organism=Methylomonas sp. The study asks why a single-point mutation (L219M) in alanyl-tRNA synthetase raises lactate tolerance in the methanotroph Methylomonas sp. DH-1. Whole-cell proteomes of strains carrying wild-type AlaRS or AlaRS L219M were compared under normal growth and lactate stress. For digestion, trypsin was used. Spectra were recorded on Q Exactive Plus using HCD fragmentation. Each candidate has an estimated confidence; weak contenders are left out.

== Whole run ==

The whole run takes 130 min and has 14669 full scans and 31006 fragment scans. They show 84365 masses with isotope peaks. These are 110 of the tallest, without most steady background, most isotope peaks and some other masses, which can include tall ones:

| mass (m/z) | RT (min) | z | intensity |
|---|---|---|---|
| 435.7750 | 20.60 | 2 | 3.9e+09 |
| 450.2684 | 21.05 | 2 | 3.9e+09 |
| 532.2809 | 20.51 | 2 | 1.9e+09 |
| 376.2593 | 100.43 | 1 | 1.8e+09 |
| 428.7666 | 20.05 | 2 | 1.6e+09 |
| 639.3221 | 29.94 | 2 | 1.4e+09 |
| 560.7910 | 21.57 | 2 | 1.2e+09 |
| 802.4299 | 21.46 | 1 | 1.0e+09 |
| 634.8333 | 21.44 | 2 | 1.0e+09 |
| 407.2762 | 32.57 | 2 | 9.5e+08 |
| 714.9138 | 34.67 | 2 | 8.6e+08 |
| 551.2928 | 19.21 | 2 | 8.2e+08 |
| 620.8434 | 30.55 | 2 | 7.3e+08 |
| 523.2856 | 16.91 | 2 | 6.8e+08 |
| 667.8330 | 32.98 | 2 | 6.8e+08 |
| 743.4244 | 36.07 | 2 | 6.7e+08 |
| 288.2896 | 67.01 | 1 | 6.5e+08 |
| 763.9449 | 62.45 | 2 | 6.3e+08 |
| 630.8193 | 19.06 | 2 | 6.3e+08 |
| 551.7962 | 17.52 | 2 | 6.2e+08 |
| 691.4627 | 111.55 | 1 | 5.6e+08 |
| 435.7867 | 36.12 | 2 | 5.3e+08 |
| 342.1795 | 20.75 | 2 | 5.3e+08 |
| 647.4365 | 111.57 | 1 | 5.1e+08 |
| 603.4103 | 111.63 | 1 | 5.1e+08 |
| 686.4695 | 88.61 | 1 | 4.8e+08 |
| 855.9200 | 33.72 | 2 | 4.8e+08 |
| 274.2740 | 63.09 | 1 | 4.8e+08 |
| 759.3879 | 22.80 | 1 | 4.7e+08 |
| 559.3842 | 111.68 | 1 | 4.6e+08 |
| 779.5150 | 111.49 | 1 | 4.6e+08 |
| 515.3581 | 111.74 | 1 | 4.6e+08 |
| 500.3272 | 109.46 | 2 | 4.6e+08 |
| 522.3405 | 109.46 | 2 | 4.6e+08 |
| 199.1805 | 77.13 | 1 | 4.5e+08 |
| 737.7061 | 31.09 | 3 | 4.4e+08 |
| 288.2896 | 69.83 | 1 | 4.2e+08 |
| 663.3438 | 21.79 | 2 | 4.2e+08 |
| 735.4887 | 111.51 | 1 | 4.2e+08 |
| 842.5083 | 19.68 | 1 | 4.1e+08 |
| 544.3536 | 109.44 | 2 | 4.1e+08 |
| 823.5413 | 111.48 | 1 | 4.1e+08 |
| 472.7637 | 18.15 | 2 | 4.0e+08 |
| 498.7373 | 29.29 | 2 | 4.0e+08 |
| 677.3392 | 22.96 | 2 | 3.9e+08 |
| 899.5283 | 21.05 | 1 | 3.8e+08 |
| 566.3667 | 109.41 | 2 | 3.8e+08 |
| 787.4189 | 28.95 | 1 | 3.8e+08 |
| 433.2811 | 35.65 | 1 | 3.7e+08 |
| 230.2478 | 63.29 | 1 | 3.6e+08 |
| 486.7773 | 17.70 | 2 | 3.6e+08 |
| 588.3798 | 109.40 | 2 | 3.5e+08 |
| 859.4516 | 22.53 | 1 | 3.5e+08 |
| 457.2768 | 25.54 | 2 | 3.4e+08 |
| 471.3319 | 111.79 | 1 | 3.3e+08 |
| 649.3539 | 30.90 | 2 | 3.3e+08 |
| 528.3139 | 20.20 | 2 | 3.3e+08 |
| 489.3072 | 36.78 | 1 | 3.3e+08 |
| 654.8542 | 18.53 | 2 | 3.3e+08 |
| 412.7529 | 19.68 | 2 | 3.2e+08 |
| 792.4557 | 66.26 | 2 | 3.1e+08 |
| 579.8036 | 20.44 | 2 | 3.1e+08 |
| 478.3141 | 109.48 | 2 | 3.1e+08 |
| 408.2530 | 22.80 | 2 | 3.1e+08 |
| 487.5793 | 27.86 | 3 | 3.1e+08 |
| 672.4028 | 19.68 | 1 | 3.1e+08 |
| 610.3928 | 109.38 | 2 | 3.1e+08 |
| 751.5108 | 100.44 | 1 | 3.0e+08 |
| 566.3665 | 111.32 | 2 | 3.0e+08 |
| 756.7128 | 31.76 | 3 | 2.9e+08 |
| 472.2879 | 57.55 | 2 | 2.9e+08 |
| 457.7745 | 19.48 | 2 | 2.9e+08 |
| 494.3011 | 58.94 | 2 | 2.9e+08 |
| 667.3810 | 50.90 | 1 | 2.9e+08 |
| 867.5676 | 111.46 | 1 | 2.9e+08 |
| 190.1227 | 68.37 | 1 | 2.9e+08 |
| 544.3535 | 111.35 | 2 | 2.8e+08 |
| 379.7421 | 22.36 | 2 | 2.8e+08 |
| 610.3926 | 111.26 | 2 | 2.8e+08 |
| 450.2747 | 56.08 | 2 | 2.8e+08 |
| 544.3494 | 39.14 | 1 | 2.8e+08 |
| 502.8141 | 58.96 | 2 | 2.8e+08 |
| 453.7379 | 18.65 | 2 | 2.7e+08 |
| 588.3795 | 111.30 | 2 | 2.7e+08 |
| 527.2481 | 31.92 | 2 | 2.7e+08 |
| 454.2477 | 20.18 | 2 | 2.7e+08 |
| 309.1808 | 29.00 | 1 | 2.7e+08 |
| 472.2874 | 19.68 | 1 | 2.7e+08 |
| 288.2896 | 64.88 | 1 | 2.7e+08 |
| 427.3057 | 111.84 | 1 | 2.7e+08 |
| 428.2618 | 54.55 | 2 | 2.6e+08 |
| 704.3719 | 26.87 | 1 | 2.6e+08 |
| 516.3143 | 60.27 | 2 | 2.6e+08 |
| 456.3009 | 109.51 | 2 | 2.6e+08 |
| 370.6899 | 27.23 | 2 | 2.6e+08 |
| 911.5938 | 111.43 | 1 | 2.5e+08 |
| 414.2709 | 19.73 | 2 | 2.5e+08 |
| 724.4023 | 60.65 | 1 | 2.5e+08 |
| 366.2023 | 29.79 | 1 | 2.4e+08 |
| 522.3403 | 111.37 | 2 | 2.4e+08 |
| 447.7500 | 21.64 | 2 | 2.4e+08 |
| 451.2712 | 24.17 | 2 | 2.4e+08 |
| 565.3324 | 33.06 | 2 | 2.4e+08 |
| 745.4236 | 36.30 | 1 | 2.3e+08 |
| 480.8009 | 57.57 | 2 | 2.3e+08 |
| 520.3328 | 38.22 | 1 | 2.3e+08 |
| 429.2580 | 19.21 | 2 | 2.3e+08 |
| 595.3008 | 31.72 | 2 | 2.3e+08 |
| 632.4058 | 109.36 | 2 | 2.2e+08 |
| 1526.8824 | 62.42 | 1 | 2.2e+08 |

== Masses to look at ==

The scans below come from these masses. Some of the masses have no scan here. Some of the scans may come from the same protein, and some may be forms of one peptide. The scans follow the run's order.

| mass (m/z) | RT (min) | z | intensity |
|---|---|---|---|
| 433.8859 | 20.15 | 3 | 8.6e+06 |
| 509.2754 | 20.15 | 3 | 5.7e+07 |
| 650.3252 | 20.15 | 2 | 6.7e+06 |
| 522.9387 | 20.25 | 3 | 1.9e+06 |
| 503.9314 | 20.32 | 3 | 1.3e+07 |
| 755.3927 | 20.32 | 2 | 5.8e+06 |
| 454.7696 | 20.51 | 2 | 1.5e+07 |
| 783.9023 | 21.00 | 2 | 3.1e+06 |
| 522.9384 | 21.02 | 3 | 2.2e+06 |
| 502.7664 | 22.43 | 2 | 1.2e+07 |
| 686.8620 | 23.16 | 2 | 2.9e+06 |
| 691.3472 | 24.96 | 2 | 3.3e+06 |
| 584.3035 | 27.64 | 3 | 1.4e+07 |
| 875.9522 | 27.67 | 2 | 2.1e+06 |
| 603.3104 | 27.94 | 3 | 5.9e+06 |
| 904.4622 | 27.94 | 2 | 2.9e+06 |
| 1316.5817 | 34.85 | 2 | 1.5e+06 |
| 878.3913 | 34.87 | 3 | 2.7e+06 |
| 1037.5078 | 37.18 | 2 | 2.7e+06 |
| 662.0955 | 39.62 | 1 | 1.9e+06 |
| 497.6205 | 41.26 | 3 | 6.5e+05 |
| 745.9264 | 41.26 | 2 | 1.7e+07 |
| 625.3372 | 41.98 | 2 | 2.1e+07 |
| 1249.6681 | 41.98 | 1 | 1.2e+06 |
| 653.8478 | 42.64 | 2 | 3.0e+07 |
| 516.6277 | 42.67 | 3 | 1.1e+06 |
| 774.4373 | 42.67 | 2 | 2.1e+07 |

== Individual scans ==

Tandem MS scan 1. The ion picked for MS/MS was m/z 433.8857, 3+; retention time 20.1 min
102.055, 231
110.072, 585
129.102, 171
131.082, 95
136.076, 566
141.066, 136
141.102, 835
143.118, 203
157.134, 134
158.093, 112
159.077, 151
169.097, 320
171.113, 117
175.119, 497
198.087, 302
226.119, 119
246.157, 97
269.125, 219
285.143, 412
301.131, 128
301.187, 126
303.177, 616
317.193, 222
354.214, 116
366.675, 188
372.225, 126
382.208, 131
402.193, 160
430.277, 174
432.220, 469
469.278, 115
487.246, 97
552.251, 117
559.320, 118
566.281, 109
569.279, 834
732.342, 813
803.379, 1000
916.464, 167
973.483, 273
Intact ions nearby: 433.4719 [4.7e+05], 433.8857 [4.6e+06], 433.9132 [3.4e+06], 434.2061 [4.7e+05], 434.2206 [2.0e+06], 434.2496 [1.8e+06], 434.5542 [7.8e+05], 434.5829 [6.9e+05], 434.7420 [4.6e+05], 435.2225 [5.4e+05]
Best hit: PAGTGLAYHEQR - firm
From: DNA-directed RNA polymerase subunit beta' (rpoC, A0AA91DHX9, Methylomonas koyamae)
Peak annotations:
102.055, 231 Imm-E
110.072, 585 Imm-H
129.102, 171 ?
131.082, 95 int GT-CO
136.076, 566 Imm-Y
141.066, 136 int GT-H2O
141.102, 835 a2
143.118, 203 int GL-CO
157.134, 134 ?
158.093, 112 y1-NH3
159.077, 151 int GT
169.097, 320 b2
171.113, 117 int GL
175.119, 497 y1
198.087, 302 ?
226.119, 119 b3
246.157, 97 ?
269.125, 219 ?
285.143, 412 y4^2
301.131, 128 int YH
301.187, 126 ?
303.177, 616 y2
317.193, 222 ?
354.214, 116 ?
366.675, 188 y5^2
372.225, 126 ?
382.208, 131 ?
402.193, 160 y6^2
430.277, 174 ?
432.220, 469 y3
469.278, 115 ?
487.246, 97 y8^2
552.251, 117 y4-NH3
559.320, 118 ?
566.281, 109 y10^2
569.279, 834 y4
732.342, 813 y5
803.379, 1000 y6
916.464, 167 y7
973.483, 273 y8

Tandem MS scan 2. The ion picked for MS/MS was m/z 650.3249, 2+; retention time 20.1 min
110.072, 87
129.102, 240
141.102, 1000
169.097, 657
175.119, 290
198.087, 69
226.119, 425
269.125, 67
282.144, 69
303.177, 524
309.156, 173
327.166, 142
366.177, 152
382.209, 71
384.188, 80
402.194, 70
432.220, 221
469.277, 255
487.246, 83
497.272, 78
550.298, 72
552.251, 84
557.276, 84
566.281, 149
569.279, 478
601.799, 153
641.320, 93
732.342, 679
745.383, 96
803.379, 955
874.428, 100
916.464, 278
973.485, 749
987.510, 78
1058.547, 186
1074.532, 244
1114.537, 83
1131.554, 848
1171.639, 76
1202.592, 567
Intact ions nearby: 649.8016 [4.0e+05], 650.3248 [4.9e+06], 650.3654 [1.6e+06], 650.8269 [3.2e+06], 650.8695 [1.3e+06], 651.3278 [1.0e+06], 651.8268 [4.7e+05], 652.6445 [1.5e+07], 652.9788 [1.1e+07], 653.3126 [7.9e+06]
Same neutral mass as scan 1, at another charge and at about the same time. The peaks in common include scan 1's y4, y5, y6, y6^2, y7, y8, y8^2 and y10^2.
Best hit: PAGTGLAYHEQR - firm
From: DNA-directed RNA polymerase subunit beta' (rpoC, A0AA91DHX9, Methylomonas koyamae)
Peak annotations:
110.072, 87 Imm-H
129.102, 240 ?
141.102, 1000 a2
169.097, 657 b2
175.119, 290 y1
198.087, 69 ?
226.119, 425 b3
269.125, 67 ?
282.144, 69 ?
303.177, 524 y2
309.156, 173 b4-H2O
327.166, 142 b4
366.177, 152 b5-H2O
382.209, 71 ?
384.188, 80 b5
402.194, 70 y6^2
432.220, 221 y3
469.277, 255 a6
487.246, 83 y8^2
497.272, 78 b6
550.298, 72 b7-H2O
552.251, 84 y4-NH3
557.276, 84 y10-H2O^2
566.281, 149 y10^2
569.279, 478 y4
601.799, 153 y11^2
641.320, 93 precursor-H2O^2
732.342, 679 y5
745.383, 96 ?
803.379, 955 y6
874.428, 100 ?
916.464, 278 y7
973.485, 749 y8
987.510, 78 ?
1058.547, 186 ?
1074.532, 244 y9
1114.537, 83 y10-NH3
1131.554, 848 y10
1171.639, 76 ?
1202.592, 567 y11

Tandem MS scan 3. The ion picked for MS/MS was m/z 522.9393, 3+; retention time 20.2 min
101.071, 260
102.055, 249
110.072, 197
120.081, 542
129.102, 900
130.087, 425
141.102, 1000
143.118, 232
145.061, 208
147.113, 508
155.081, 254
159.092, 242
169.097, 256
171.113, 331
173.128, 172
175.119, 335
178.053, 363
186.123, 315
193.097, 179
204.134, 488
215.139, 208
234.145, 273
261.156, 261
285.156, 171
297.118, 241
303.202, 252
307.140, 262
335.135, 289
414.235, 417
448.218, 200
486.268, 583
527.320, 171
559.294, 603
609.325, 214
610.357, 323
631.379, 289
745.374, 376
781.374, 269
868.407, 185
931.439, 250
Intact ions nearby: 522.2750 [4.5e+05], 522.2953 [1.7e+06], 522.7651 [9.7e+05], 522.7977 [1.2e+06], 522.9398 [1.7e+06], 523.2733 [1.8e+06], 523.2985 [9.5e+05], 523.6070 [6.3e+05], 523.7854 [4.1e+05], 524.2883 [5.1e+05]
Best hit: [Carbamidomethyl]-KVEITASGDTDFVK - fair; else K[Carbamidomethyl]VEITASGDTDFVK - speculative
From: DNA-directed RNA polymerase subunit beta' (rpoC, A0AA91DHX9, Methylomonas koyamae)
Peak annotations under the best match:
101.071, 260 ?
102.055, 249 Imm-E
110.072, 197 ?
120.081, 542 Imm-F
129.102, 900 y1-H2O
130.087, 425 y1-NH3
141.102, 1000 ?
143.118, 232 ?
145.061, 208 ?
147.113, 508 y1
155.081, 254 ?
159.092, 242 ?
169.097, 256 ?
171.113, 331 ?
173.128, 172 ?
175.119, 335 ?
178.053, 363 ?
186.123, 315 b1
193.097, 179 ?
204.134, 488 ?
215.139, 208 ?
234.145, 273 ?
261.156, 261 ?
285.156, 171 ?
297.118, 241 ?
303.202, 252 ?
307.140, 262 ?
335.135, 289 ?
414.235, 417 b3
448.218, 200 ?
486.268, 583 ?
527.320, 171 b4
559.294, 603 ?
609.325, 214 y5
610.357, 323 b5-H2O
631.379, 289 ?
745.374, 376 ?
781.374, 269 y7
868.407, 185 y8
931.439, 250 ?

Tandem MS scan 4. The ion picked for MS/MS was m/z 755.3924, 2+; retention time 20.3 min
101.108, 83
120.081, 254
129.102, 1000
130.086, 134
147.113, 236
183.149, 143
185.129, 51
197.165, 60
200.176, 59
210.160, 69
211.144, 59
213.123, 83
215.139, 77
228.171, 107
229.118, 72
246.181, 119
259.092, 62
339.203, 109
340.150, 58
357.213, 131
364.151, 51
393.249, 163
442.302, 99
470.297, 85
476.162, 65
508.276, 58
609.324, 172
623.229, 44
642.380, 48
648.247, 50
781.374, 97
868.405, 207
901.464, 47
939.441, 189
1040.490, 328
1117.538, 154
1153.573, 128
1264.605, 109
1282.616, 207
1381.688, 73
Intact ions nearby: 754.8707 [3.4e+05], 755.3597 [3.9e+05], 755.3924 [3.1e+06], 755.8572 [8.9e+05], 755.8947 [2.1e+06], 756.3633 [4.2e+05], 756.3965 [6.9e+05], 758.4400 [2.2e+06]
Best hit: KVEITASGDTDFVK - firm
From: DNA-directed RNA polymerase subunit beta' (rpoC, A0AA91DHX9, Methylomonas koyamae)
Peak annotations:
101.108, 83 a1
120.081, 254 Imm-F
129.102, 1000 y1-H2O
130.086, 134 y1-NH3
147.113, 236 y1
183.149, 143 ?
185.129, 51 ?
197.165, 60 ?
200.176, 59 a2
210.160, 69 b2-H2O
211.144, 59 b2-NH3
213.123, 83 ?
215.139, 77 int IT
228.171, 107 b2
229.118, 72 int VE
246.181, 119 y2
259.092, 62 ?
339.203, 109 b3-H2O
340.150, 58 ?
357.213, 131 b3
364.151, 51 int TDF
393.249, 163 y3
442.302, 99 a4
470.297, 85 b4
476.162, 65 ?
508.276, 58 y4
609.324, 172 y5
623.229, 44 ?
642.380, 48 b6
648.247, 50 ?
781.374, 97 y7
868.405, 207 y8
901.464, 47 b9
939.441, 189 y9
1040.490, 328 y10
1117.538, 154 b11
1153.573, 128 y11
1264.605, 109 b12
1282.616, 207 y12
1381.688, 73 y13

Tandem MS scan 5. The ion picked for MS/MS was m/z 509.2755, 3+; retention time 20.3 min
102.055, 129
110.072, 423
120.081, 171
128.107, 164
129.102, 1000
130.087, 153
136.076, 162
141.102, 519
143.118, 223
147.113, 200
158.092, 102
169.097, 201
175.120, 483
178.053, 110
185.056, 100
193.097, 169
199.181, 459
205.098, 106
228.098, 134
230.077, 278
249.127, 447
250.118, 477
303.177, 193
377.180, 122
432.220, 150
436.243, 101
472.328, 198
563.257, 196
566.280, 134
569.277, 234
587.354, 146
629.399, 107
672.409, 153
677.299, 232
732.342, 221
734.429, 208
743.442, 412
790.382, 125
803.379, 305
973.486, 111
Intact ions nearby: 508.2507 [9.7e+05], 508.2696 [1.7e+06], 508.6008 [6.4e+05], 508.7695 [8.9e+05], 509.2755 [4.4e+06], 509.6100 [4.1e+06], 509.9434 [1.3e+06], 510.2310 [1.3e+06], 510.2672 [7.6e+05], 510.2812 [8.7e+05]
Relative to scan 1, this peptide measures about 226.17 Da heavier. The two peak together, so the shorter may have broken off the longer in the ion source. The peaks in common include that scan's y1, y2, y3, y4, y5, y6, y8 and y10^2.
Best hit: LIPAGTGLAYHEQR - firm
From: DNA-directed RNA polymerase subunit beta' (rpoC, A0AA91DHX9, Methylomonas koyamae)
Peak annotations:
102.055, 129 Imm-E
110.072, 423 Imm-H
120.081, 171 ?
128.107, 164 ?
129.102, 1000 ?
130.087, 153 ?
136.076, 162 Imm-Y
141.102, 519 ?
143.118, 223 ?
147.113, 200 ?
158.092, 102 y1-NH3
169.097, 201 ?
175.120, 483 y1
178.053, 110 ?
185.056, 100 ?
193.097, 169 ?
199.181, 459 a2
205.098, 106 ?
228.098, 134 ?
230.077, 278 ?
249.127, 447 ?
250.118, 477 ?
303.177, 193 y2
377.180, 122 ?
432.220, 150 y3
436.243, 101 ?
472.328, 198 ?
563.257, 196 ?
566.280, 134 y10^2
569.277, 234 y4
587.354, 146 ?
629.399, 107 ?
672.409, 153 ?
677.299, 232 ?
732.342, 221 y5
734.429, 208 ?
743.442, 412 ?
790.382, 125 ?
803.379, 305 y6
973.486, 111 y8

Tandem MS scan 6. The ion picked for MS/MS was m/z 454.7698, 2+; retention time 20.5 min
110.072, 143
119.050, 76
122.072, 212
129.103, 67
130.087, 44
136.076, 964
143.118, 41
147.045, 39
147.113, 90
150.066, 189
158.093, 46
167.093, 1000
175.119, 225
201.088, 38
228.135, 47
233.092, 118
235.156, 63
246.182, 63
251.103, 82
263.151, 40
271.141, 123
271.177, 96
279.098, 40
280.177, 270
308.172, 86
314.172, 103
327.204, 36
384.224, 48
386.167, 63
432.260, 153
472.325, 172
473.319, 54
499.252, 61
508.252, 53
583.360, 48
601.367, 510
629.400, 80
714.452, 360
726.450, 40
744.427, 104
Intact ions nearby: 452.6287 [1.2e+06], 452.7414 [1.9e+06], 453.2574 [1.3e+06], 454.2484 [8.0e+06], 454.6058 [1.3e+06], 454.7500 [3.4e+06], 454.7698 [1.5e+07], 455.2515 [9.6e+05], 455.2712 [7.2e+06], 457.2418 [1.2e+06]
Best hit: [Carbamidomethyl]-HIEAIIR - tentative; else H[Carbamidomethyl]IEAIIR - speculative
From: DNA-directed RNA polymerase subunit beta' (rpoC, A0AA91DHX9, Methylomonas koyamae)
Peak annotations under the best match:
110.072, 143 Imm-H
119.050, 76 ?
122.072, 212 ?
129.103, 67 ?
130.087, 44 ?
136.076, 964 ?
143.118, 41 ?
147.045, 39 ?
147.113, 90 ?
150.066, 189 ?
158.093, 46 y1-NH3
167.093, 1000 a1
175.119, 225 y1
201.088, 38 int EA
228.135, 47 ?
233.092, 118 ?
235.156, 63 ?
246.182, 63 ?
251.103, 82 ?
263.151, 40 ?
271.141, 123 ?
271.177, 96 y2-NH3
279.098, 40 ?
280.177, 270 a2
308.172, 86 b2
314.172, 103 int IEA
327.204, 36 ?
384.224, 48 ?
386.167, 63 ?
432.260, 153 ?
472.325, 172 y4
473.319, 54 ?
499.252, 61 ?
508.252, 53 b4
583.360, 48 y5-H2O
601.367, 510 y5
629.400, 80 ?
714.452, 360 y6
726.450, 40 ?
744.427, 104 ?

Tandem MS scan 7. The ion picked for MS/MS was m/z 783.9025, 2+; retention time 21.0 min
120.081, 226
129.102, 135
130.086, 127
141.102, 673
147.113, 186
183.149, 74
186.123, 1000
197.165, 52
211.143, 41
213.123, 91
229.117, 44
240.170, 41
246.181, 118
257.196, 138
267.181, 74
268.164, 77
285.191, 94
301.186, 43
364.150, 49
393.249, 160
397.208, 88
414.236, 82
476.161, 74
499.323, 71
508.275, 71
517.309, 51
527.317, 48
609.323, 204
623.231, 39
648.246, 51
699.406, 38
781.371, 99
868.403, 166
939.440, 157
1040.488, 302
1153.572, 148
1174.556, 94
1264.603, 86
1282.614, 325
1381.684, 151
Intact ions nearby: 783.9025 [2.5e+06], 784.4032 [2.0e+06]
Compared with scan 4, this peptide measures about 57.02 Da heavier. Shared peaks include that scan's y5, y7, y8, y9, y10, y11, y12 and y13. Shifted by that mass: that scan's b2 to 285.191, b3 to 414.236, b4 to 527.317, b6 to 699.406, b11 to 1174.556.
Best hit: [Carbamidomethyl]-KVEITASGDTDFVK - good
From: DNA-directed RNA polymerase subunit beta' (rpoC, A0AA91DHX9, Methylomonas koyamae)
Peak annotations:
120.081, 226 Imm-F
129.102, 135 y1-H2O
130.086, 127 y1-NH3
141.102, 673 ?
147.113, 186 y1
183.149, 74 ?
186.123, 1000 b1
197.165, 52 ?
211.143, 41 ?
213.123, 91 ?
229.117, 44 int VE
240.170, 41 ?
246.181, 118 y2
257.196, 138 a2
267.181, 74 b2-H2O
268.164, 77 b2-NH3
285.191, 94 b2
301.186, 43 ?
364.150, 49 int TDF
393.249, 160 y3
397.208, 88 b3-NH3
414.236, 82 b3
476.161, 74 ?
499.323, 71 a4
508.275, 71 y4
517.309, 51 ?
527.317, 48 b4
609.323, 204 y5
623.231, 39 ?
648.246, 51 ?
699.406, 38 b6
781.371, 99 y7
868.403, 166 y8
939.440, 157 y9
1040.488, 302 y10
1153.572, 148 y11
1174.556, 94 b11
1264.603, 86 y12-H2O
1282.614, 325 y12
1381.684, 151 y13

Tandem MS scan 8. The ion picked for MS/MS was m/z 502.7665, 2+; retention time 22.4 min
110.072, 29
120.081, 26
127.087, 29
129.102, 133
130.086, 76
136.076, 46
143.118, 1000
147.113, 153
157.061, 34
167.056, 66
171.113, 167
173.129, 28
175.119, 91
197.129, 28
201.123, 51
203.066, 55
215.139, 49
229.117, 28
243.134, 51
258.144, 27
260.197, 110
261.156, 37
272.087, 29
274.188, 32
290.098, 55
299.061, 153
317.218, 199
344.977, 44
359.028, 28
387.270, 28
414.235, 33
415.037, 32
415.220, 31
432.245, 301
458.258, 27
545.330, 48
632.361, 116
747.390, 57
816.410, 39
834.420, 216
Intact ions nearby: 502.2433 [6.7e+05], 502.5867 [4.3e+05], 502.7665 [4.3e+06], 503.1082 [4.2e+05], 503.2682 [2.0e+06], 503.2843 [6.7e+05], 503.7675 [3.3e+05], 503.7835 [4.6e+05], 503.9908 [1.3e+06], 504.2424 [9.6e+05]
Best hit: GISDSLN[Deamidated]GLK - firm
From: DNA-directed RNA polymerase subunit beta' (rpoC, A0AA91DHX9, Methylomonas koyamae)
Peak annotations:
110.072, 29 ?
120.081, 26 ?
127.087, 29 ?
129.102, 133 y1-H2O
130.086, 76 y1-NH3
136.076, 46 ?
143.118, 1000 a2
147.113, 153 y1
157.061, 34 ?
167.056, 66 ?
171.113, 167 b2
173.129, 28 int IS-CO
175.119, 91 ?
197.129, 28 ?
201.123, 51 int IS
203.066, 55 int SD
215.139, 49 ?
229.117, 28 int LN[Deamidated]
243.134, 51 ?
258.144, 27 b3
260.197, 110 y2
261.156, 37 ?
272.087, 29 int SDS-H2O
274.188, 32 ?
290.098, 55 int SDS
299.061, 153 ?
317.218, 199 y3
344.977, 44 ?
359.028, 28 ?
387.270, 28 ?
414.235, 33 y4-H2O
415.037, 32 ?
415.220, 31 y4-NH3
432.245, 301 y4
458.258, 27 ?
545.330, 48 y5
632.361, 116 y6
747.390, 57 y7
816.410, 39 y8-H2O
834.420, 216 y8

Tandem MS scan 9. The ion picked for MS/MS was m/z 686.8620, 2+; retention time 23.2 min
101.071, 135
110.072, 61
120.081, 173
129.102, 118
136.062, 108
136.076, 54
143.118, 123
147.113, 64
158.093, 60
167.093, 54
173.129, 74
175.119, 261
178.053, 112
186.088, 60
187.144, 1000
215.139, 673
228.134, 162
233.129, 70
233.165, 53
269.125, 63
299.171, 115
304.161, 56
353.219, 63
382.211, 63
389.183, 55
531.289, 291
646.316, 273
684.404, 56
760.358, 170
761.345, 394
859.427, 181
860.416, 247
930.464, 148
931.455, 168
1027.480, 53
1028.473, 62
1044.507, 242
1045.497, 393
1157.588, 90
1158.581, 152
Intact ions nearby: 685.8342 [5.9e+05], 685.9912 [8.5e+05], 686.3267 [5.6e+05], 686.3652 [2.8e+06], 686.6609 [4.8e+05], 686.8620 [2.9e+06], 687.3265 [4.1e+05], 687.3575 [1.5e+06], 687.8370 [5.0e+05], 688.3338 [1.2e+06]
Best hit: TLINAVNDQVER isolated at M+1 - tentative; else TLIN[Deamidated]AVNDQVER - speculative; else TLINAVN[Deamidated]DQVER - speculative
From: DNA-directed RNA polymerase subunit beta' (rpoC, A0AA91DHX9, Methylomonas koyamae)
Peak annotations under the best match:
101.071, 135 Imm-Q
110.072, 61 ?
120.081, 173 ?
129.102, 118 ?
136.062, 108 ?
136.076, 54 ?
143.118, 123 ?
147.113, 64 ?
158.093, 60 y1-NH3
167.093, 54 ?
173.129, 74 ?
175.119, 261 y1
178.053, 112 ?
186.088, 60 int NA
187.144, 1000 a2
215.139, 673 b2
228.134, 162 int IN
233.129, 70 ?
233.165, 53 ?
269.125, 63 ?
299.171, 115 int INA
304.161, 56 y2
353.219, 63 ?
382.211, 63 ?
389.183, 55 ?
531.289, 291 y4
646.316, 273 y5
684.404, 56 ?
760.358, 170 y6
761.345, 394 ?
859.427, 181 y7
860.416, 247 ?
930.464, 148 y8
931.455, 168 ?
1027.480, 53 y9-NH3
1028.473, 62 ?
1044.507, 242 y9
1045.497, 393 ?
1157.588, 90 y10
1158.581, 152 y10 M+1

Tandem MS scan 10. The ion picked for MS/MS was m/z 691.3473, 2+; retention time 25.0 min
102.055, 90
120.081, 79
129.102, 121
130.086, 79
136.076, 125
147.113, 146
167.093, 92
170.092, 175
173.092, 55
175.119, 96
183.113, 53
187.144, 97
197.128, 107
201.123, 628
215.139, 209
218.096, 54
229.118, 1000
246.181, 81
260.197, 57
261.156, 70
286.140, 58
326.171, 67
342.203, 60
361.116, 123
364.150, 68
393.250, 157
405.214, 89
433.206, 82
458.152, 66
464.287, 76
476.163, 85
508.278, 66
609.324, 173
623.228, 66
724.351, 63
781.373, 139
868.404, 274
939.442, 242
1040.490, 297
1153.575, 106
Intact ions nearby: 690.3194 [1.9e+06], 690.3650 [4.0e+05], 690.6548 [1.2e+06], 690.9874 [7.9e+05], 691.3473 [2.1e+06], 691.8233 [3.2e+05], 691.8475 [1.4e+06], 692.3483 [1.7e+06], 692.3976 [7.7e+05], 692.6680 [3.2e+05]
Against scan 4, the neutral mass is about 128.09 Da lighter. The peaks in common include scan 4's y3, y4, y5, y7, y8, y9, y10 and y11. Moved by the same mass: that scan's b3 to 229.118 (b2 here), b4 to 342.203 (b3 here).
Best hit: VEITASGDTDFVK - firm
From: DNA-directed RNA polymerase subunit beta' (rpoC, A0AA91DHX9, Methylomonas koyamae)
Peak annotations:
102.055, 90 Imm-E
120.081, 79 Imm-F
129.102, 121 y1-H2O
130.086, 79 y1-NH3
136.076, 125 ?
147.113, 146 y1
167.093, 92 ?
170.092, 175 ?
173.092, 55 int TA
175.119, 96 ?
183.113, 53 ?
187.144, 97 int IT-CO
197.128, 107 int IT-H2O
201.123, 628 a2
215.139, 209 int IT
218.096, 54 ?
229.118, 1000 b2
246.181, 81 y2
260.197, 57 ?
261.156, 70 ?
286.140, 58 ?
326.171, 67 ?
342.203, 60 b3
361.116, 123 ?
364.150, 68 int TDF
393.250, 157 y3
405.214, 89 ?
433.206, 82 ?
458.152, 66 ?
464.287, 76 ?
476.163, 85 ?
508.278, 66 y4
609.324, 173 y5
623.228, 66 ?
724.351, 63 y6
781.373, 139 y7
868.404, 274 y8
939.442, 242 y9
1040.490, 297 y10
1153.575, 106 y11

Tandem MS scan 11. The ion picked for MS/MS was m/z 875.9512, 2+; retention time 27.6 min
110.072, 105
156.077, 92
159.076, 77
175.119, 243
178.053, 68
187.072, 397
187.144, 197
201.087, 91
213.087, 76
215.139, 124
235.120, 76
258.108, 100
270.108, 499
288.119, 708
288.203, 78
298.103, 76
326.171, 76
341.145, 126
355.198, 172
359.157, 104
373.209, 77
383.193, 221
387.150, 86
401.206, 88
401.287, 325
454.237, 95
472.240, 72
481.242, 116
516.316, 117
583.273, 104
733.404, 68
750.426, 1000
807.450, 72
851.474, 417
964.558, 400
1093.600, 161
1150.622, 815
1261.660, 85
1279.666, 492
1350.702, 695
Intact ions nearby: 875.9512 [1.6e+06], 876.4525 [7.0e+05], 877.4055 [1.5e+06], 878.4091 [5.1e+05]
Best hit: GETIAEGELTPHDILR - firm
From: DNA-directed RNA polymerase subunit beta' (rpoC, A0AA91DHX9, Methylomonas koyamae)
Peak annotations:
110.072, 105 Imm-H
156.077, 92 ?
159.076, 77 a2
175.119, 243 y1
178.053, 68 ?
187.072, 397 b2
187.144, 197 int TI-CO
201.087, 91 int AE
213.087, 76 ?
215.139, 124 int TI
235.120, 76 int PH
258.108, 100 int AEG
270.108, 499 b3-H2O
288.119, 708 b3
288.203, 78 y2
298.103, 76 ?
326.171, 76 ?
341.145, 126 ?
355.198, 172 ?
359.157, 104 ?
373.209, 77 a4
383.193, 221 b4-H2O
387.150, 86 int AEGE
401.206, 88 b4
401.287, 325 y3
454.237, 95 ?
472.240, 72 b5
481.242, 116 ?
516.316, 117 y4
583.273, 104 b6-H2O
733.404, 68 y6-NH3
750.426, 1000 y6
807.450, 72 ?
851.474, 417 y7
964.558, 400 y8
1093.600, 161 y9
1150.622, 815 y10
1261.660, 85 y11-H2O
1279.666, 492 y11
1350.702, 695 y12

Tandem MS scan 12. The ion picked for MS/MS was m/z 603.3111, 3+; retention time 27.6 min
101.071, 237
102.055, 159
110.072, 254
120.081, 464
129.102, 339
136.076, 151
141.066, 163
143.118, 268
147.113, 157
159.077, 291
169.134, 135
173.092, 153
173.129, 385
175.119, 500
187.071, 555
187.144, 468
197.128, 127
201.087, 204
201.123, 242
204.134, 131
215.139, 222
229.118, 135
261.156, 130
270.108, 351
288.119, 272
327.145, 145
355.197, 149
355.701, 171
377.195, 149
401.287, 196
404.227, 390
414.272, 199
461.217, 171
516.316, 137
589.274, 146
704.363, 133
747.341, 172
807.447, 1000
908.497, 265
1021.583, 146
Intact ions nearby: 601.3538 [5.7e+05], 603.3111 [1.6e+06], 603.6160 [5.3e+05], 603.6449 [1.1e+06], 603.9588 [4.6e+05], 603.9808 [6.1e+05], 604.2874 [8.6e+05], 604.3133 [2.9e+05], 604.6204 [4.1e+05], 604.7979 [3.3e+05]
Relative to scan 11, the neutral mass is about 57.02 Da heavier. Recurring here: scan 11's b2, b3, y1, y3 and y4. Shifted by that mass: that scan's y6 to 807.447, y7 to 908.497, y8 to 1021.583.
Best hit: GETIAEGELTPH[Carbamidomethyl]DILR - good
From: DNA-directed RNA polymerase subunit beta' (rpoC, A0AA91DHX9, Methylomonas koyamae)
Peak annotations:
101.071, 237 ?
102.055, 159 Imm-E
110.072, 254 Imm-H
120.081, 464 ?
129.102, 339 ?
136.076, 151 ?
141.066, 163 ?
143.118, 268 ?
147.113, 157 ?
159.077, 291 a2
169.134, 135 ?
173.092, 153 int AE-CO
173.129, 385 ?
175.119, 500 y1
187.071, 555 b2
187.144, 468 int TI-CO
197.128, 127 int TI-H2O
201.087, 204 int AE
201.123, 242 int DI-CO
204.134, 131 ?
215.139, 222 int TI
229.118, 135 int DI
261.156, 130 ?
270.108, 351 b3-H2O
288.119, 272 b3
327.145, 145 ?
355.197, 149 ?
355.701, 171 y5^2
377.195, 149 ?
401.287, 196 y3
404.227, 390 y6^2
414.272, 199 ?
461.217, 171 ?
516.316, 137 y4
589.274, 146 ?
704.363, 133 y12^2
747.341, 172 ?
807.447, 1000 y6
908.497, 265 y7
1021.583, 146 y8

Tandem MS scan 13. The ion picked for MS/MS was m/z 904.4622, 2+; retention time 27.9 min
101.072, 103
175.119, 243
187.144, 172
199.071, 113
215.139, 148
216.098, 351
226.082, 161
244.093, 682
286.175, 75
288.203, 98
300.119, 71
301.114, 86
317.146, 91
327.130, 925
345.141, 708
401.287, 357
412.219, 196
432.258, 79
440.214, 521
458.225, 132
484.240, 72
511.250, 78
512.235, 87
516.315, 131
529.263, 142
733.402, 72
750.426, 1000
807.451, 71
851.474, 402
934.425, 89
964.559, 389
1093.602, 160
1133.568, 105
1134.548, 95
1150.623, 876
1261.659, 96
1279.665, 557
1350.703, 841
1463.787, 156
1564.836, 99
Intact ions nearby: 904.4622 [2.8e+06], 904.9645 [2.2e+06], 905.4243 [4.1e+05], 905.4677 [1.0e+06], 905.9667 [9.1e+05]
Same neutral mass as scan 12, in a different charge state and at about the same time. A modification may sit on another residue here, which would move the fragments between the two sites. Shared peaks include that scan's y1, y3 and y4.
Best hit: [Carbamidomethyl]-GETIAEGELTPHDILR - fair
From: DNA-directed RNA polymerase subunit beta' (rpoC, A0AA91DHX9, Methylomonas koyamae), if the peptide is right
Peak annotations:
101.072, 103 ?
175.119, 243 y1
187.144, 172 int TI-CO
199.071, 113 ?
215.139, 148 int TI
216.098, 351 a2
226.082, 161 b2-H2O
244.093, 682 b2
286.175, 75 int TIA
288.203, 98 y2
300.119, 71 ?
301.114, 86 ?
317.146, 91 a3
327.130, 925 b3-H2O
345.141, 708 b3
401.287, 357 y3
412.219, 196 ?
432.258, 79 ?
440.214, 521 b4-H2O
458.225, 132 b4
484.240, 72 ?
511.250, 78 b5-H2O
512.235, 87 ?
516.315, 131 y4
529.263, 142 b5
733.402, 72 y6-NH3
750.426, 1000 y6
807.451, 71 ?
851.474, 402 y7
934.425, 89 ?
964.559, 389 y8
1093.602, 160 y9
1133.568, 105 ?
1134.548, 95 ?
1150.623, 876 y10
1261.659, 96 y11-H2O
1279.665, 557 y11
1350.703, 841 y12
1463.787, 156 y13
1564.836, 99 y14

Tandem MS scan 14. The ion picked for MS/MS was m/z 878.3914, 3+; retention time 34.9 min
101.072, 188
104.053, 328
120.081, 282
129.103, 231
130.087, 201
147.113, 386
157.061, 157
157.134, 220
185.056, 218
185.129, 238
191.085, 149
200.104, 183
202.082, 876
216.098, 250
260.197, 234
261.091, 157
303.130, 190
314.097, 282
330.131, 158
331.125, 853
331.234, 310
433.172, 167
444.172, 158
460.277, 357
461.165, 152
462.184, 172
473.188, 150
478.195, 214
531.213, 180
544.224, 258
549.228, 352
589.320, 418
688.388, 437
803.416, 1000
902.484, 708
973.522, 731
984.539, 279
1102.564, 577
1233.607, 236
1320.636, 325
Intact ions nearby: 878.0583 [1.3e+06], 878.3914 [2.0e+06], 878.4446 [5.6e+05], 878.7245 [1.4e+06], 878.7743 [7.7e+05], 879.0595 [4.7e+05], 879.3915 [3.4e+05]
Best hit: SNEFASTSDASSQSMEAVDVEEALK isolated at M+1 - firm
From: DNA-directed RNA polymerase subunit beta' (rpoC, A0AA91DHX9, Methylomonas koyamae)
Peak annotations:
101.072, 188 Imm-Q
104.053, 328 Imm-M
120.081, 282 Imm-F
129.103, 231 y1-H2O
130.087, 201 y1-NH3
147.113, 386 y1
157.061, 157 ?
157.134, 220 int AL-CO
185.056, 218 b2-NH3
185.129, 238 int AL
191.085, 149 ?
200.104, 183 ?
202.082, 876 b2
216.098, 250 int SQ
260.197, 234 y2
261.091, 157 int ME
303.130, 190 a3
314.097, 282 b3-NH3
330.131, 158 int EEA
331.125, 853 b3
331.234, 310 y3
433.172, 167 ?
444.172, 158 ?
460.277, 357 y4
461.165, 152 b4-NH3
462.184, 172 ?
473.188, 150 int DVEE
478.195, 214 b4
531.213, 180 ?
544.224, 258 ?
549.228, 352 b5
589.320, 418 y5
688.388, 437 y6
803.416, 1000 y7
902.484, 708 y8
973.522, 731 y9
984.539, 279 ?
1102.564, 577 y10
1233.607, 236 y11
1320.636, 325 y12

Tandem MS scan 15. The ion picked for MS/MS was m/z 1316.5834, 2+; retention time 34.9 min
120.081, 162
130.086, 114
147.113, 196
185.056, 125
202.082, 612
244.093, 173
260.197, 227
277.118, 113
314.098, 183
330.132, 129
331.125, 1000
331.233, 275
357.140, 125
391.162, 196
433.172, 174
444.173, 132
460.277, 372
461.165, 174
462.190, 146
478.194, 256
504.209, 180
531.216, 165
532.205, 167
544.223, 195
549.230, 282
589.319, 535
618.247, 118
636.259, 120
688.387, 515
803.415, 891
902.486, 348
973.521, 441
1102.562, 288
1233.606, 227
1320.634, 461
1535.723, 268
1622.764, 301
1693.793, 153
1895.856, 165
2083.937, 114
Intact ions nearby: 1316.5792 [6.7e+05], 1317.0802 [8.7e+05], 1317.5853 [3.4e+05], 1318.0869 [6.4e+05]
Best hit: SNEFASTSDASSQSMEAVDVEEALK - firm
From: DNA-directed RNA polymerase subunit beta' (rpoC, A0AA91DHX9, Methylomonas koyamae)
Peak annotations:
120.081, 162 Imm-F
130.086, 114 y1-NH3
147.113, 196 y1
185.056, 125 b2-NH3
202.082, 612 b2
244.093, 173 int NE
260.197, 227 y2
277.118, 113 int EF
314.098, 183 b3-NH3
330.132, 129 int EEA
331.125, 1000 b3
331.233, 275 y3
357.140, 125 ?
391.162, 196 int NEF
433.172, 174 ?
444.173, 132 ?
460.277, 372 y4
461.165, 174 b4-NH3
462.190, 146 ?
478.194, 256 b4
504.209, 180 ?
531.216, 165 b5-H2O
532.205, 167 b5-NH3
544.223, 195 ?
549.230, 282 b5
589.319, 535 y5
618.247, 118 b6-H2O
636.259, 120 b6
688.387, 515 y6
803.415, 891 y7
902.486, 348 y8
973.521, 441 y9
1102.562, 288 y10
1233.606, 227 y11
1320.634, 461 y12
1535.723, 268 y14
1622.764, 301 y15
1693.793, 153 y16
1895.856, 165 y18
2083.937, 114 y20

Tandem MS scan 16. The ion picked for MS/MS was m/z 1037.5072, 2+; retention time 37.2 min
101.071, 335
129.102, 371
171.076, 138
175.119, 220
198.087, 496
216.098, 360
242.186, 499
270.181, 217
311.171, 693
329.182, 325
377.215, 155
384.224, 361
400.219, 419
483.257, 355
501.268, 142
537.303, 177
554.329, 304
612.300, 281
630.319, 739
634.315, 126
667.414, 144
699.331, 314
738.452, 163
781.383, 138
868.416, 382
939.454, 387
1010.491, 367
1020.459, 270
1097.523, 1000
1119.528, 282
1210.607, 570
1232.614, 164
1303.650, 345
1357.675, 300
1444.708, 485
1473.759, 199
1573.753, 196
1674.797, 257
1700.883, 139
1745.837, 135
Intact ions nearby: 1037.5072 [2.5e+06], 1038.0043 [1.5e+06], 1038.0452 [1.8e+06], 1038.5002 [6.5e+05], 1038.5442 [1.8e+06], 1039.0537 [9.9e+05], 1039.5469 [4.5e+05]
Best hit: [Carbamidomethyl]-ASLATESFISAASFQETTR - fair
From: DNA-directed RNA polymerase subunit beta' (rpoC, A0AA91DHX9, Methylomonas koyamae), if the peptide is right
Peak annotations:
101.071, 335 a1
129.102, 371 ?
171.076, 138 ?
175.119, 220 y1
198.087, 496 b2-H2O
216.098, 360 b2
242.186, 499 ?
270.181, 217 ?
311.171, 693 b3-H2O
329.182, 325 b3
377.215, 155 y3
384.224, 361 ?
400.219, 419 b4
483.257, 355 b5-H2O
501.268, 142 b5
537.303, 177 ?
554.329, 304 ?
612.300, 281 b6-H2O
630.319, 739 ?
634.315, 126 y5
667.414, 144 ?
699.331, 314 b7-H2O
738.452, 163 ?
781.383, 138 y6
868.416, 382 y7
939.454, 387 y8
1010.491, 367 y9
1020.459, 270 ?
1097.523, 1000 y10
1119.528, 282 ?
1210.607, 570 y11
1232.614, 164 ?
1303.650, 345 ?
1357.675, 300 y12
1444.708, 485 y13
1473.759, 199 ?
1573.753, 196 y14
1674.797, 257 y15
1700.883, 139 ?
1745.837, 135 y16

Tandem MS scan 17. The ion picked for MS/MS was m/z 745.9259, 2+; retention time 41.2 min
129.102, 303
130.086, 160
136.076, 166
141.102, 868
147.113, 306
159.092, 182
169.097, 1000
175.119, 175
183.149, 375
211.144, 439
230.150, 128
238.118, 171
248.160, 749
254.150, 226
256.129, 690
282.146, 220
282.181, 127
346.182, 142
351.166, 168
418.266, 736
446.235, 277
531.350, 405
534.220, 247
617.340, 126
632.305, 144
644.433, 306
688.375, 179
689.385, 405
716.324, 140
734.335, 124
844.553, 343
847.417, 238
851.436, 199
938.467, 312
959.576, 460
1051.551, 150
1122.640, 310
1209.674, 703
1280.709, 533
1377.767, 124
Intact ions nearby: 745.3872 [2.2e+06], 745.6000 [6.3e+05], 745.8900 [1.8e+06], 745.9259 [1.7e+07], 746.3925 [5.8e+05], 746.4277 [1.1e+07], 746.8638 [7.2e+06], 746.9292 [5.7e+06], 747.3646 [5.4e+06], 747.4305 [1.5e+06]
Best hit: IPASYDSLLLGITK - firm
From: DNA-directed RNA polymerase subunit beta' (rpoC, A0AA91DHX9, Methylomonas koyamae)
Peak annotations:
129.102, 303 y1-H2O
130.086, 160 y1-NH3
136.076, 166 Imm-Y
141.102, 868 int PA-CO
147.113, 306 y1
159.092, 182 ?
169.097, 1000 int PA
175.119, 175 ?
183.149, 375 a2
211.144, 439 b2
230.150, 128 y2-H2O
238.118, 171 int PAS-H2O
248.160, 749 y2
254.150, 226 ?
256.129, 690 int PAS
282.146, 220 ?
282.181, 127 b3
346.182, 142 ?
351.166, 168 ?
418.266, 736 y4
446.235, 277 ?
531.350, 405 y5
534.220, 247 int PASYD
617.340, 126 ?
632.305, 144 ?
644.433, 306 y6
688.375, 179 ?
689.385, 405 y13^2
716.324, 140 b7-H2O
734.335, 124 b7
844.553, 343 y8
847.417, 238 b8
851.436, 199 ?
938.467, 312 ?
959.576, 460 y9
1051.551, 150 ?
1122.640, 310 y10
1209.674, 703 y11
1280.709, 533 y12
1377.767, 124 y13

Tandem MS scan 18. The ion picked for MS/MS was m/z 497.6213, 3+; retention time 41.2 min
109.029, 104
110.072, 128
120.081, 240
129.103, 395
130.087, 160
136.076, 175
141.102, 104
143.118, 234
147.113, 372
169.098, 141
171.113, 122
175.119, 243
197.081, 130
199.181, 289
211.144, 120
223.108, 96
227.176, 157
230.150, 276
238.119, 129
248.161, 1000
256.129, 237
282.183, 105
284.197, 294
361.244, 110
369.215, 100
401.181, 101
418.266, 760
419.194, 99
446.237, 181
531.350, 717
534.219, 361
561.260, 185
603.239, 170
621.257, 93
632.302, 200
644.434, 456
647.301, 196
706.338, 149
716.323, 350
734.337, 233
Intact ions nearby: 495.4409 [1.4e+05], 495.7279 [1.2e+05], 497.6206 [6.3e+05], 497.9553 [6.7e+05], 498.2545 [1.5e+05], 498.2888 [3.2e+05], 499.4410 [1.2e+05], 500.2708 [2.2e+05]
The same neutral mass as scan 17, in a different charge state and at about the same time. Recurring here: scan 17's b2, b3, b7, y1, y2, y4, y5 and y6.
Best hit: IPASYDSLLLGITK - firm
From: DNA-directed RNA polymerase subunit beta' (rpoC, A0AA91DHX9, Methylomonas koyamae)
Peak annotations:
109.029, 104 ?
110.072, 128 ?
120.081, 240 ?
129.103, 395 y1-H2O
130.087, 160 y1-NH3
136.076, 175 Imm-Y
141.102, 104 int PA-CO
143.118, 234 int LG-CO
147.113, 372 y1
169.098, 141 int PA
171.113, 122 int LG
175.119, 243 ?
197.081, 130 ?
199.181, 289 int LL-CO
211.144, 120 b2
223.108, 96 ?
227.176, 157 int LL
230.150, 276 y2-H2O
238.119, 129 int PAS-H2O
248.161, 1000 y2
256.129, 237 int PAS
282.183, 105 b3
284.197, 294 int LLG
361.244, 110 y3
369.215, 100 b4
401.181, 101 ?
418.266, 760 y4
419.194, 99 int PASY
446.237, 181 ?
531.350, 717 y5
534.219, 361 int PASYD
561.260, 185 ?
603.239, 170 ?
621.257, 93 ?
632.302, 200 ?
644.434, 456 y6
647.301, 196 b6
706.338, 149 a7
716.323, 350 b7-H2O
734.337, 233 b7

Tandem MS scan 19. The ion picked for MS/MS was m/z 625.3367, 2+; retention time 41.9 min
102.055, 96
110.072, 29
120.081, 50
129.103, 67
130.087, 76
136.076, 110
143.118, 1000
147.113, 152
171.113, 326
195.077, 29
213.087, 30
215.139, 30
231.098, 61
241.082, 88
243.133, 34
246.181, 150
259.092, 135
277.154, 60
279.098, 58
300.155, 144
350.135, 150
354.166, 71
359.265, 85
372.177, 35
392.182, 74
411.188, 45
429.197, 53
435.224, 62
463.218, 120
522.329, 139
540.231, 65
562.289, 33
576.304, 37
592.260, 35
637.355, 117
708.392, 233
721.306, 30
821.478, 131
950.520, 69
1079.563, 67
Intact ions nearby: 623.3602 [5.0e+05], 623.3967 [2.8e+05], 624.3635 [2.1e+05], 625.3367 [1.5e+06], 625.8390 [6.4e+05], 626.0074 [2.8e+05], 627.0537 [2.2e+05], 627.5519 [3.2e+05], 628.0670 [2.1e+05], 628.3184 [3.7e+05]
Best hit: GIEELADYLVK - firm
From: DNA-directed RNA polymerase subunit beta' (rpoC, A0AA91DHX9, Methylomonas koyamae)
Peak annotations:
102.055, 96 Imm-E
110.072, 29 ?
120.081, 50 ?
129.103, 67 y1-H2O
130.087, 76 y1-NH3
136.076, 110 Imm-Y
143.118, 1000 a2
147.113, 152 y1
171.113, 326 b2
195.077, 29 ?
213.087, 30 ?
215.139, 30 int IE-CO
231.098, 61 int EE-CO
241.082, 88 int EE-H2O
243.133, 34 int IE
246.181, 150 y2
259.092, 135 int EE
277.154, 60 int YL
279.098, 58 int DY
300.155, 144 b3
350.135, 150 int ADY
354.166, 71 int IEE-H2O
359.265, 85 y3
372.177, 35 int IEE
392.182, 74 int DYL
411.188, 45 b4-H2O
429.197, 53 b4
435.224, 62 ?
463.218, 120 int LADY
522.329, 139 y4
540.231, 65 ?
562.289, 33 ?
576.304, 37 ?
592.260, 35 ?
637.355, 117 y5
708.392, 233 y6
721.306, 30 ?
821.478, 131 y7
950.520, 69 y8
1079.563, 67 y9

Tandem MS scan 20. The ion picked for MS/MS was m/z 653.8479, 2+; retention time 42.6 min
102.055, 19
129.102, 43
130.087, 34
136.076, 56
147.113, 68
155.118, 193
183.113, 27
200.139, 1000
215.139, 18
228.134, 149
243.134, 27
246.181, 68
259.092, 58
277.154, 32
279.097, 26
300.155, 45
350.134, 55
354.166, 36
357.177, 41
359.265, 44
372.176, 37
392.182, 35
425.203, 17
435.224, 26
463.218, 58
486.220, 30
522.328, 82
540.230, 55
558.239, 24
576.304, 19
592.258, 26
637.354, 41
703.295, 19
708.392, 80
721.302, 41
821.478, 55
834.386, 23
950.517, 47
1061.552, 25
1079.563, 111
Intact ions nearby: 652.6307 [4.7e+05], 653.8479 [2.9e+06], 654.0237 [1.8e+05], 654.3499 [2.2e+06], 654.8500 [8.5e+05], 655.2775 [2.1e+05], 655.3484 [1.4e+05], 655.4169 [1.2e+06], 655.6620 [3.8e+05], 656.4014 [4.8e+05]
Compared with scan 19, this peptide measures about 57.02 Da heavier. Shared peaks include scan 19's y2, y3, y4, y5, y6, y7, y8 and y9. Shifted by that mass: scan 19's b2 to 228.134, b3 to 357.177, b4 to 486.220.
Best hit: [Carbamidomethyl]-GIEELADYLVK - fair
From: DNA-directed RNA polymerase subunit beta' (rpoC, A0AA91DHX9, Methylomonas koyamae), if the peptide is right
Peak annotations:
102.055, 19 Imm-E
129.102, 43 y1-H2O
130.087, 34 y1-NH3
136.076, 56 Imm-Y
147.113, 68 y1
155.118, 193 ?
183.113, 27 ?
200.139, 1000 a2
215.139, 18 int IE-CO
228.134, 149 b2
243.134, 27 int IE
246.181, 68 y2
259.092, 58 int EE
277.154, 32 int YL
279.097, 26 int DY
300.155, 45 int LAD
350.134, 55 int ADY
354.166, 36 int IEE-H2O
357.177, 41 b3
359.265, 44 y3
372.176, 37 int IEE
392.182, 35 int DYL
425.203, 17 ?
435.224, 26 ?
463.218, 58 int LADY
486.220, 30 b4
522.328, 82 y4
540.230, 55 ?
558.239, 24 ?
576.304, 19 ?
592.258, 26 ?
637.354, 41 y5
703.295, 19 ?
708.392, 80 y6
721.302, 41 ?
821.478, 55 y7
834.386, 23 ?
950.517, 47 y8
1061.552, 25 y9-H2O
1079.563, 111 y9

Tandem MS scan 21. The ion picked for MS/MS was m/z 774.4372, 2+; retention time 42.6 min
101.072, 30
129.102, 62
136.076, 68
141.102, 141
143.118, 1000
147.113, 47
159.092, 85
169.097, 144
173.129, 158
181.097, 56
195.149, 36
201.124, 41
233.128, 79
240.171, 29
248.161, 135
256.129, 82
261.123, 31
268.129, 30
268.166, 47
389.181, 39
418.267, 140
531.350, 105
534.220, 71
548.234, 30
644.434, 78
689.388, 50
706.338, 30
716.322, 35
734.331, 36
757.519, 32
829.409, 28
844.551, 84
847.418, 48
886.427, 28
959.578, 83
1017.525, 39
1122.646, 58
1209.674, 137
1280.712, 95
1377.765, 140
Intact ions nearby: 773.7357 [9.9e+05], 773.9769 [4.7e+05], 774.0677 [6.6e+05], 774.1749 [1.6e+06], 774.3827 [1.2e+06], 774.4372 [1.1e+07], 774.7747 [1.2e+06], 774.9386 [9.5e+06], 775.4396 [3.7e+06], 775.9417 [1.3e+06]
Compared with scan 18, the neutral mass is about 57.02 Da heavier. The peaks in common include that scan's y1, y2, y4, y5 and y6. Moved by the same mass: scan 18's b2 to 268.166.
Best hit: [Carbamidomethyl]-IPASYDSLLLGITK - good
From: DNA-directed RNA polymerase subunit beta' (rpoC, A0AA91DHX9, Methylomonas koyamae)
Peak annotations:
101.072, 30 ?
129.102, 62 y1-H2O
136.076, 68 Imm-Y
141.102, 141 int PA-CO
143.118, 1000 a1
147.113, 47 y1
159.092, 85 ?
169.097, 144 int PA
173.129, 158 int SL-CO
181.097, 56 ?
195.149, 36 ?
201.124, 41 int SL
233.128, 79 ?
240.171, 29 a2
248.161, 135 y2
256.129, 82 int PAS
261.123, 31 ?
268.129, 30 ?
268.166, 47 b2
389.181, 39 ?
418.267, 140 y4
531.350, 105 y5
534.220, 71 int PASYD
548.234, 30 ?
644.434, 78 y6
689.388, 50 y13^2
706.338, 30 ?
716.322, 35 ?
734.331, 36 ?
757.519, 32 y7
829.409, 28 ?
844.551, 84 y8
847.418, 48 ?
886.427, 28 b8-H2O
959.578, 83 y9
1017.525, 39 b9
1122.646, 58 y10
1209.674, 137 y11
1280.712, 95 y12
1377.765, 140 y13

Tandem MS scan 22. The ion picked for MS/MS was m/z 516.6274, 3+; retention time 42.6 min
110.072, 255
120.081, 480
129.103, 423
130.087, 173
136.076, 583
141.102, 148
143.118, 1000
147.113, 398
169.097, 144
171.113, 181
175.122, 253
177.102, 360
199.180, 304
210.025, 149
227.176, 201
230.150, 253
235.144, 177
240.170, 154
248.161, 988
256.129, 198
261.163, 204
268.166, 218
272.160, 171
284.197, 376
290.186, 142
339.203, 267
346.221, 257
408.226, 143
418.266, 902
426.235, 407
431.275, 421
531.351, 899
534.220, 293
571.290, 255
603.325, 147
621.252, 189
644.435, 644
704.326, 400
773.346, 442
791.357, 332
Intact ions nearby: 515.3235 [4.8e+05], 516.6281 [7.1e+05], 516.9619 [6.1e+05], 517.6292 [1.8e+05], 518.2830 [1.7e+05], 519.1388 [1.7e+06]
Same neutral mass as scan 21, in a different charge state and at about the same time. Recurring here: scan 21's b2, y1, y2, y4, y5 and y6.
Best hit: [Carbamidomethyl]-IPASYDSLLLGITK - good
From: DNA-directed RNA polymerase subunit beta' (rpoC, A0AA91DHX9, Methylomonas koyamae)
Peak annotations:
110.072, 255 ?
120.081, 480 ?
129.103, 423 y1-H2O
130.087, 173 y1-NH3
136.076, 583 Imm-Y
141.102, 148 int PA-CO
143.118, 1000 a1
147.113, 398 y1
169.097, 144 int PA
171.113, 181 b1
175.122, 253 ?
177.102, 360 ?
199.180, 304 int LL-CO
210.025, 149 ?
227.176, 201 int LL
230.150, 253 y2-H2O
235.144, 177 ?
240.170, 154 a2
248.161, 988 y2
256.129, 198 int PAS
261.163, 204 ?
268.166, 218 b2
272.160, 171 int GIT
284.197, 376 int LLG
290.186, 142 ?
339.203, 267 b3
346.221, 257 ?
408.226, 143 b4-H2O
418.266, 902 y4
426.235, 407 b4
431.275, 421 ?
531.351, 899 y5
534.220, 293 int PASYD
571.290, 255 b5-H2O
603.325, 147 ?
621.252, 189 int PASYDS
644.435, 644 y6
704.326, 400 b6
773.346, 442 b7-H2O
791.357, 332 b7

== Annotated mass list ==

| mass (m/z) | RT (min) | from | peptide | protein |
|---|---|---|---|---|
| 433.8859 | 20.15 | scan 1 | PAGTGLAYHEQR | rpoC |
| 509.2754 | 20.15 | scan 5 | LIPAGTGLAYHEQR | rpoC |
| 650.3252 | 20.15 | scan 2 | PAGTGLAYHEQR | rpoC |
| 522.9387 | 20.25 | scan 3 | [Carbamidomethyl]-KVEITASGDTDFVK (site uncertain) | rpoC |
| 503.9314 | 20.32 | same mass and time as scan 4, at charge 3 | KVEITASGDTDFVK | rpoC |
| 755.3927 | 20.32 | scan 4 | KVEITASGDTDFVK | rpoC |
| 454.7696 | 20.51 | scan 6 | [Carbamidomethyl]-HIEAIIR (site uncertain) | rpoC |
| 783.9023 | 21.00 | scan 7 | [Carbamidomethyl]-KVEITASGDTDFVK | rpoC |
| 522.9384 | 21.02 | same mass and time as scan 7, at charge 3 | [Carbamidomethyl]-KVEITASGDTDFVK | rpoC |
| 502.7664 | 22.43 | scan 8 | GISDSLN[Deamidated]GLK | rpoC |
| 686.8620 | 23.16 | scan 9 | TLINAVNDQVER isolated at M+1 (uncertain) | rpoC |
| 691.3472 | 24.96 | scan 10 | VEITASGDTDFVK | rpoC |
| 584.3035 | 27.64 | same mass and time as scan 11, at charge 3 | GETIAEGELTPHDILR | rpoC |
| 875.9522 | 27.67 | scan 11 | GETIAEGELTPHDILR | rpoC |
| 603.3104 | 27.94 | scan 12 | GETIAEGELTPH[Carbamidomethyl]DILR | rpoC |
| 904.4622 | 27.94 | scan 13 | [Carbamidomethyl]-GETIAEGELTPHDILR (uncertain) | rpoC, if the peptide is right |
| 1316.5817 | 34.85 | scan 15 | SNEFASTSDASSQSMEAVDVEEALK | rpoC |
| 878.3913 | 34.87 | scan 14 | SNEFASTSDASSQSMEAVDVEEALK isolated at M+1 | rpoC |
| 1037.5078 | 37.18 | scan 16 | [Carbamidomethyl]-ASLATESFISAASFQETTR (uncertain) | rpoC, if the peptide is right |
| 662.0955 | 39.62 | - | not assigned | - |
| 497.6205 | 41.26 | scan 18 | IPASYDSLLLGITK | rpoC |
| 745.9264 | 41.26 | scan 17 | IPASYDSLLLGITK | rpoC |
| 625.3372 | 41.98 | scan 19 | GIEELADYLVK | rpoC |
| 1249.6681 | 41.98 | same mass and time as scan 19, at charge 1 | GIEELADYLVK | rpoC |
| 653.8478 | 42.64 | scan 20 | [Carbamidomethyl]-GIEELADYLVK (uncertain) | rpoC, if the peptide is right |
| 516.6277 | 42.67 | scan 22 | [Carbamidomethyl]-IPASYDSLLLGITK | rpoC |
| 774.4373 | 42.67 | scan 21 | [Carbamidomethyl]-IPASYDSLLLGITK | rpoC |

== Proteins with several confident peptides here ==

- Scans 1, 2, 3, 4, 5, 6, 7, 8, 9, 10, 11, 12, 14, 15, 17, 18, 19, 21 and 22: 11 peptides of DNA-directed RNA polymerase subunit beta' (rpoC, A0AA91DHX9, Methylomonas koyamae). These scans cover residues 1202-1217, 1220-1230, 1247-1253, 1258-1271, 1278-1289, 1293-1306, 1334-1343, 1351-1364 and 1369-1393 of its 1399 residues. Scans 13, 16 and 20 may belong here too.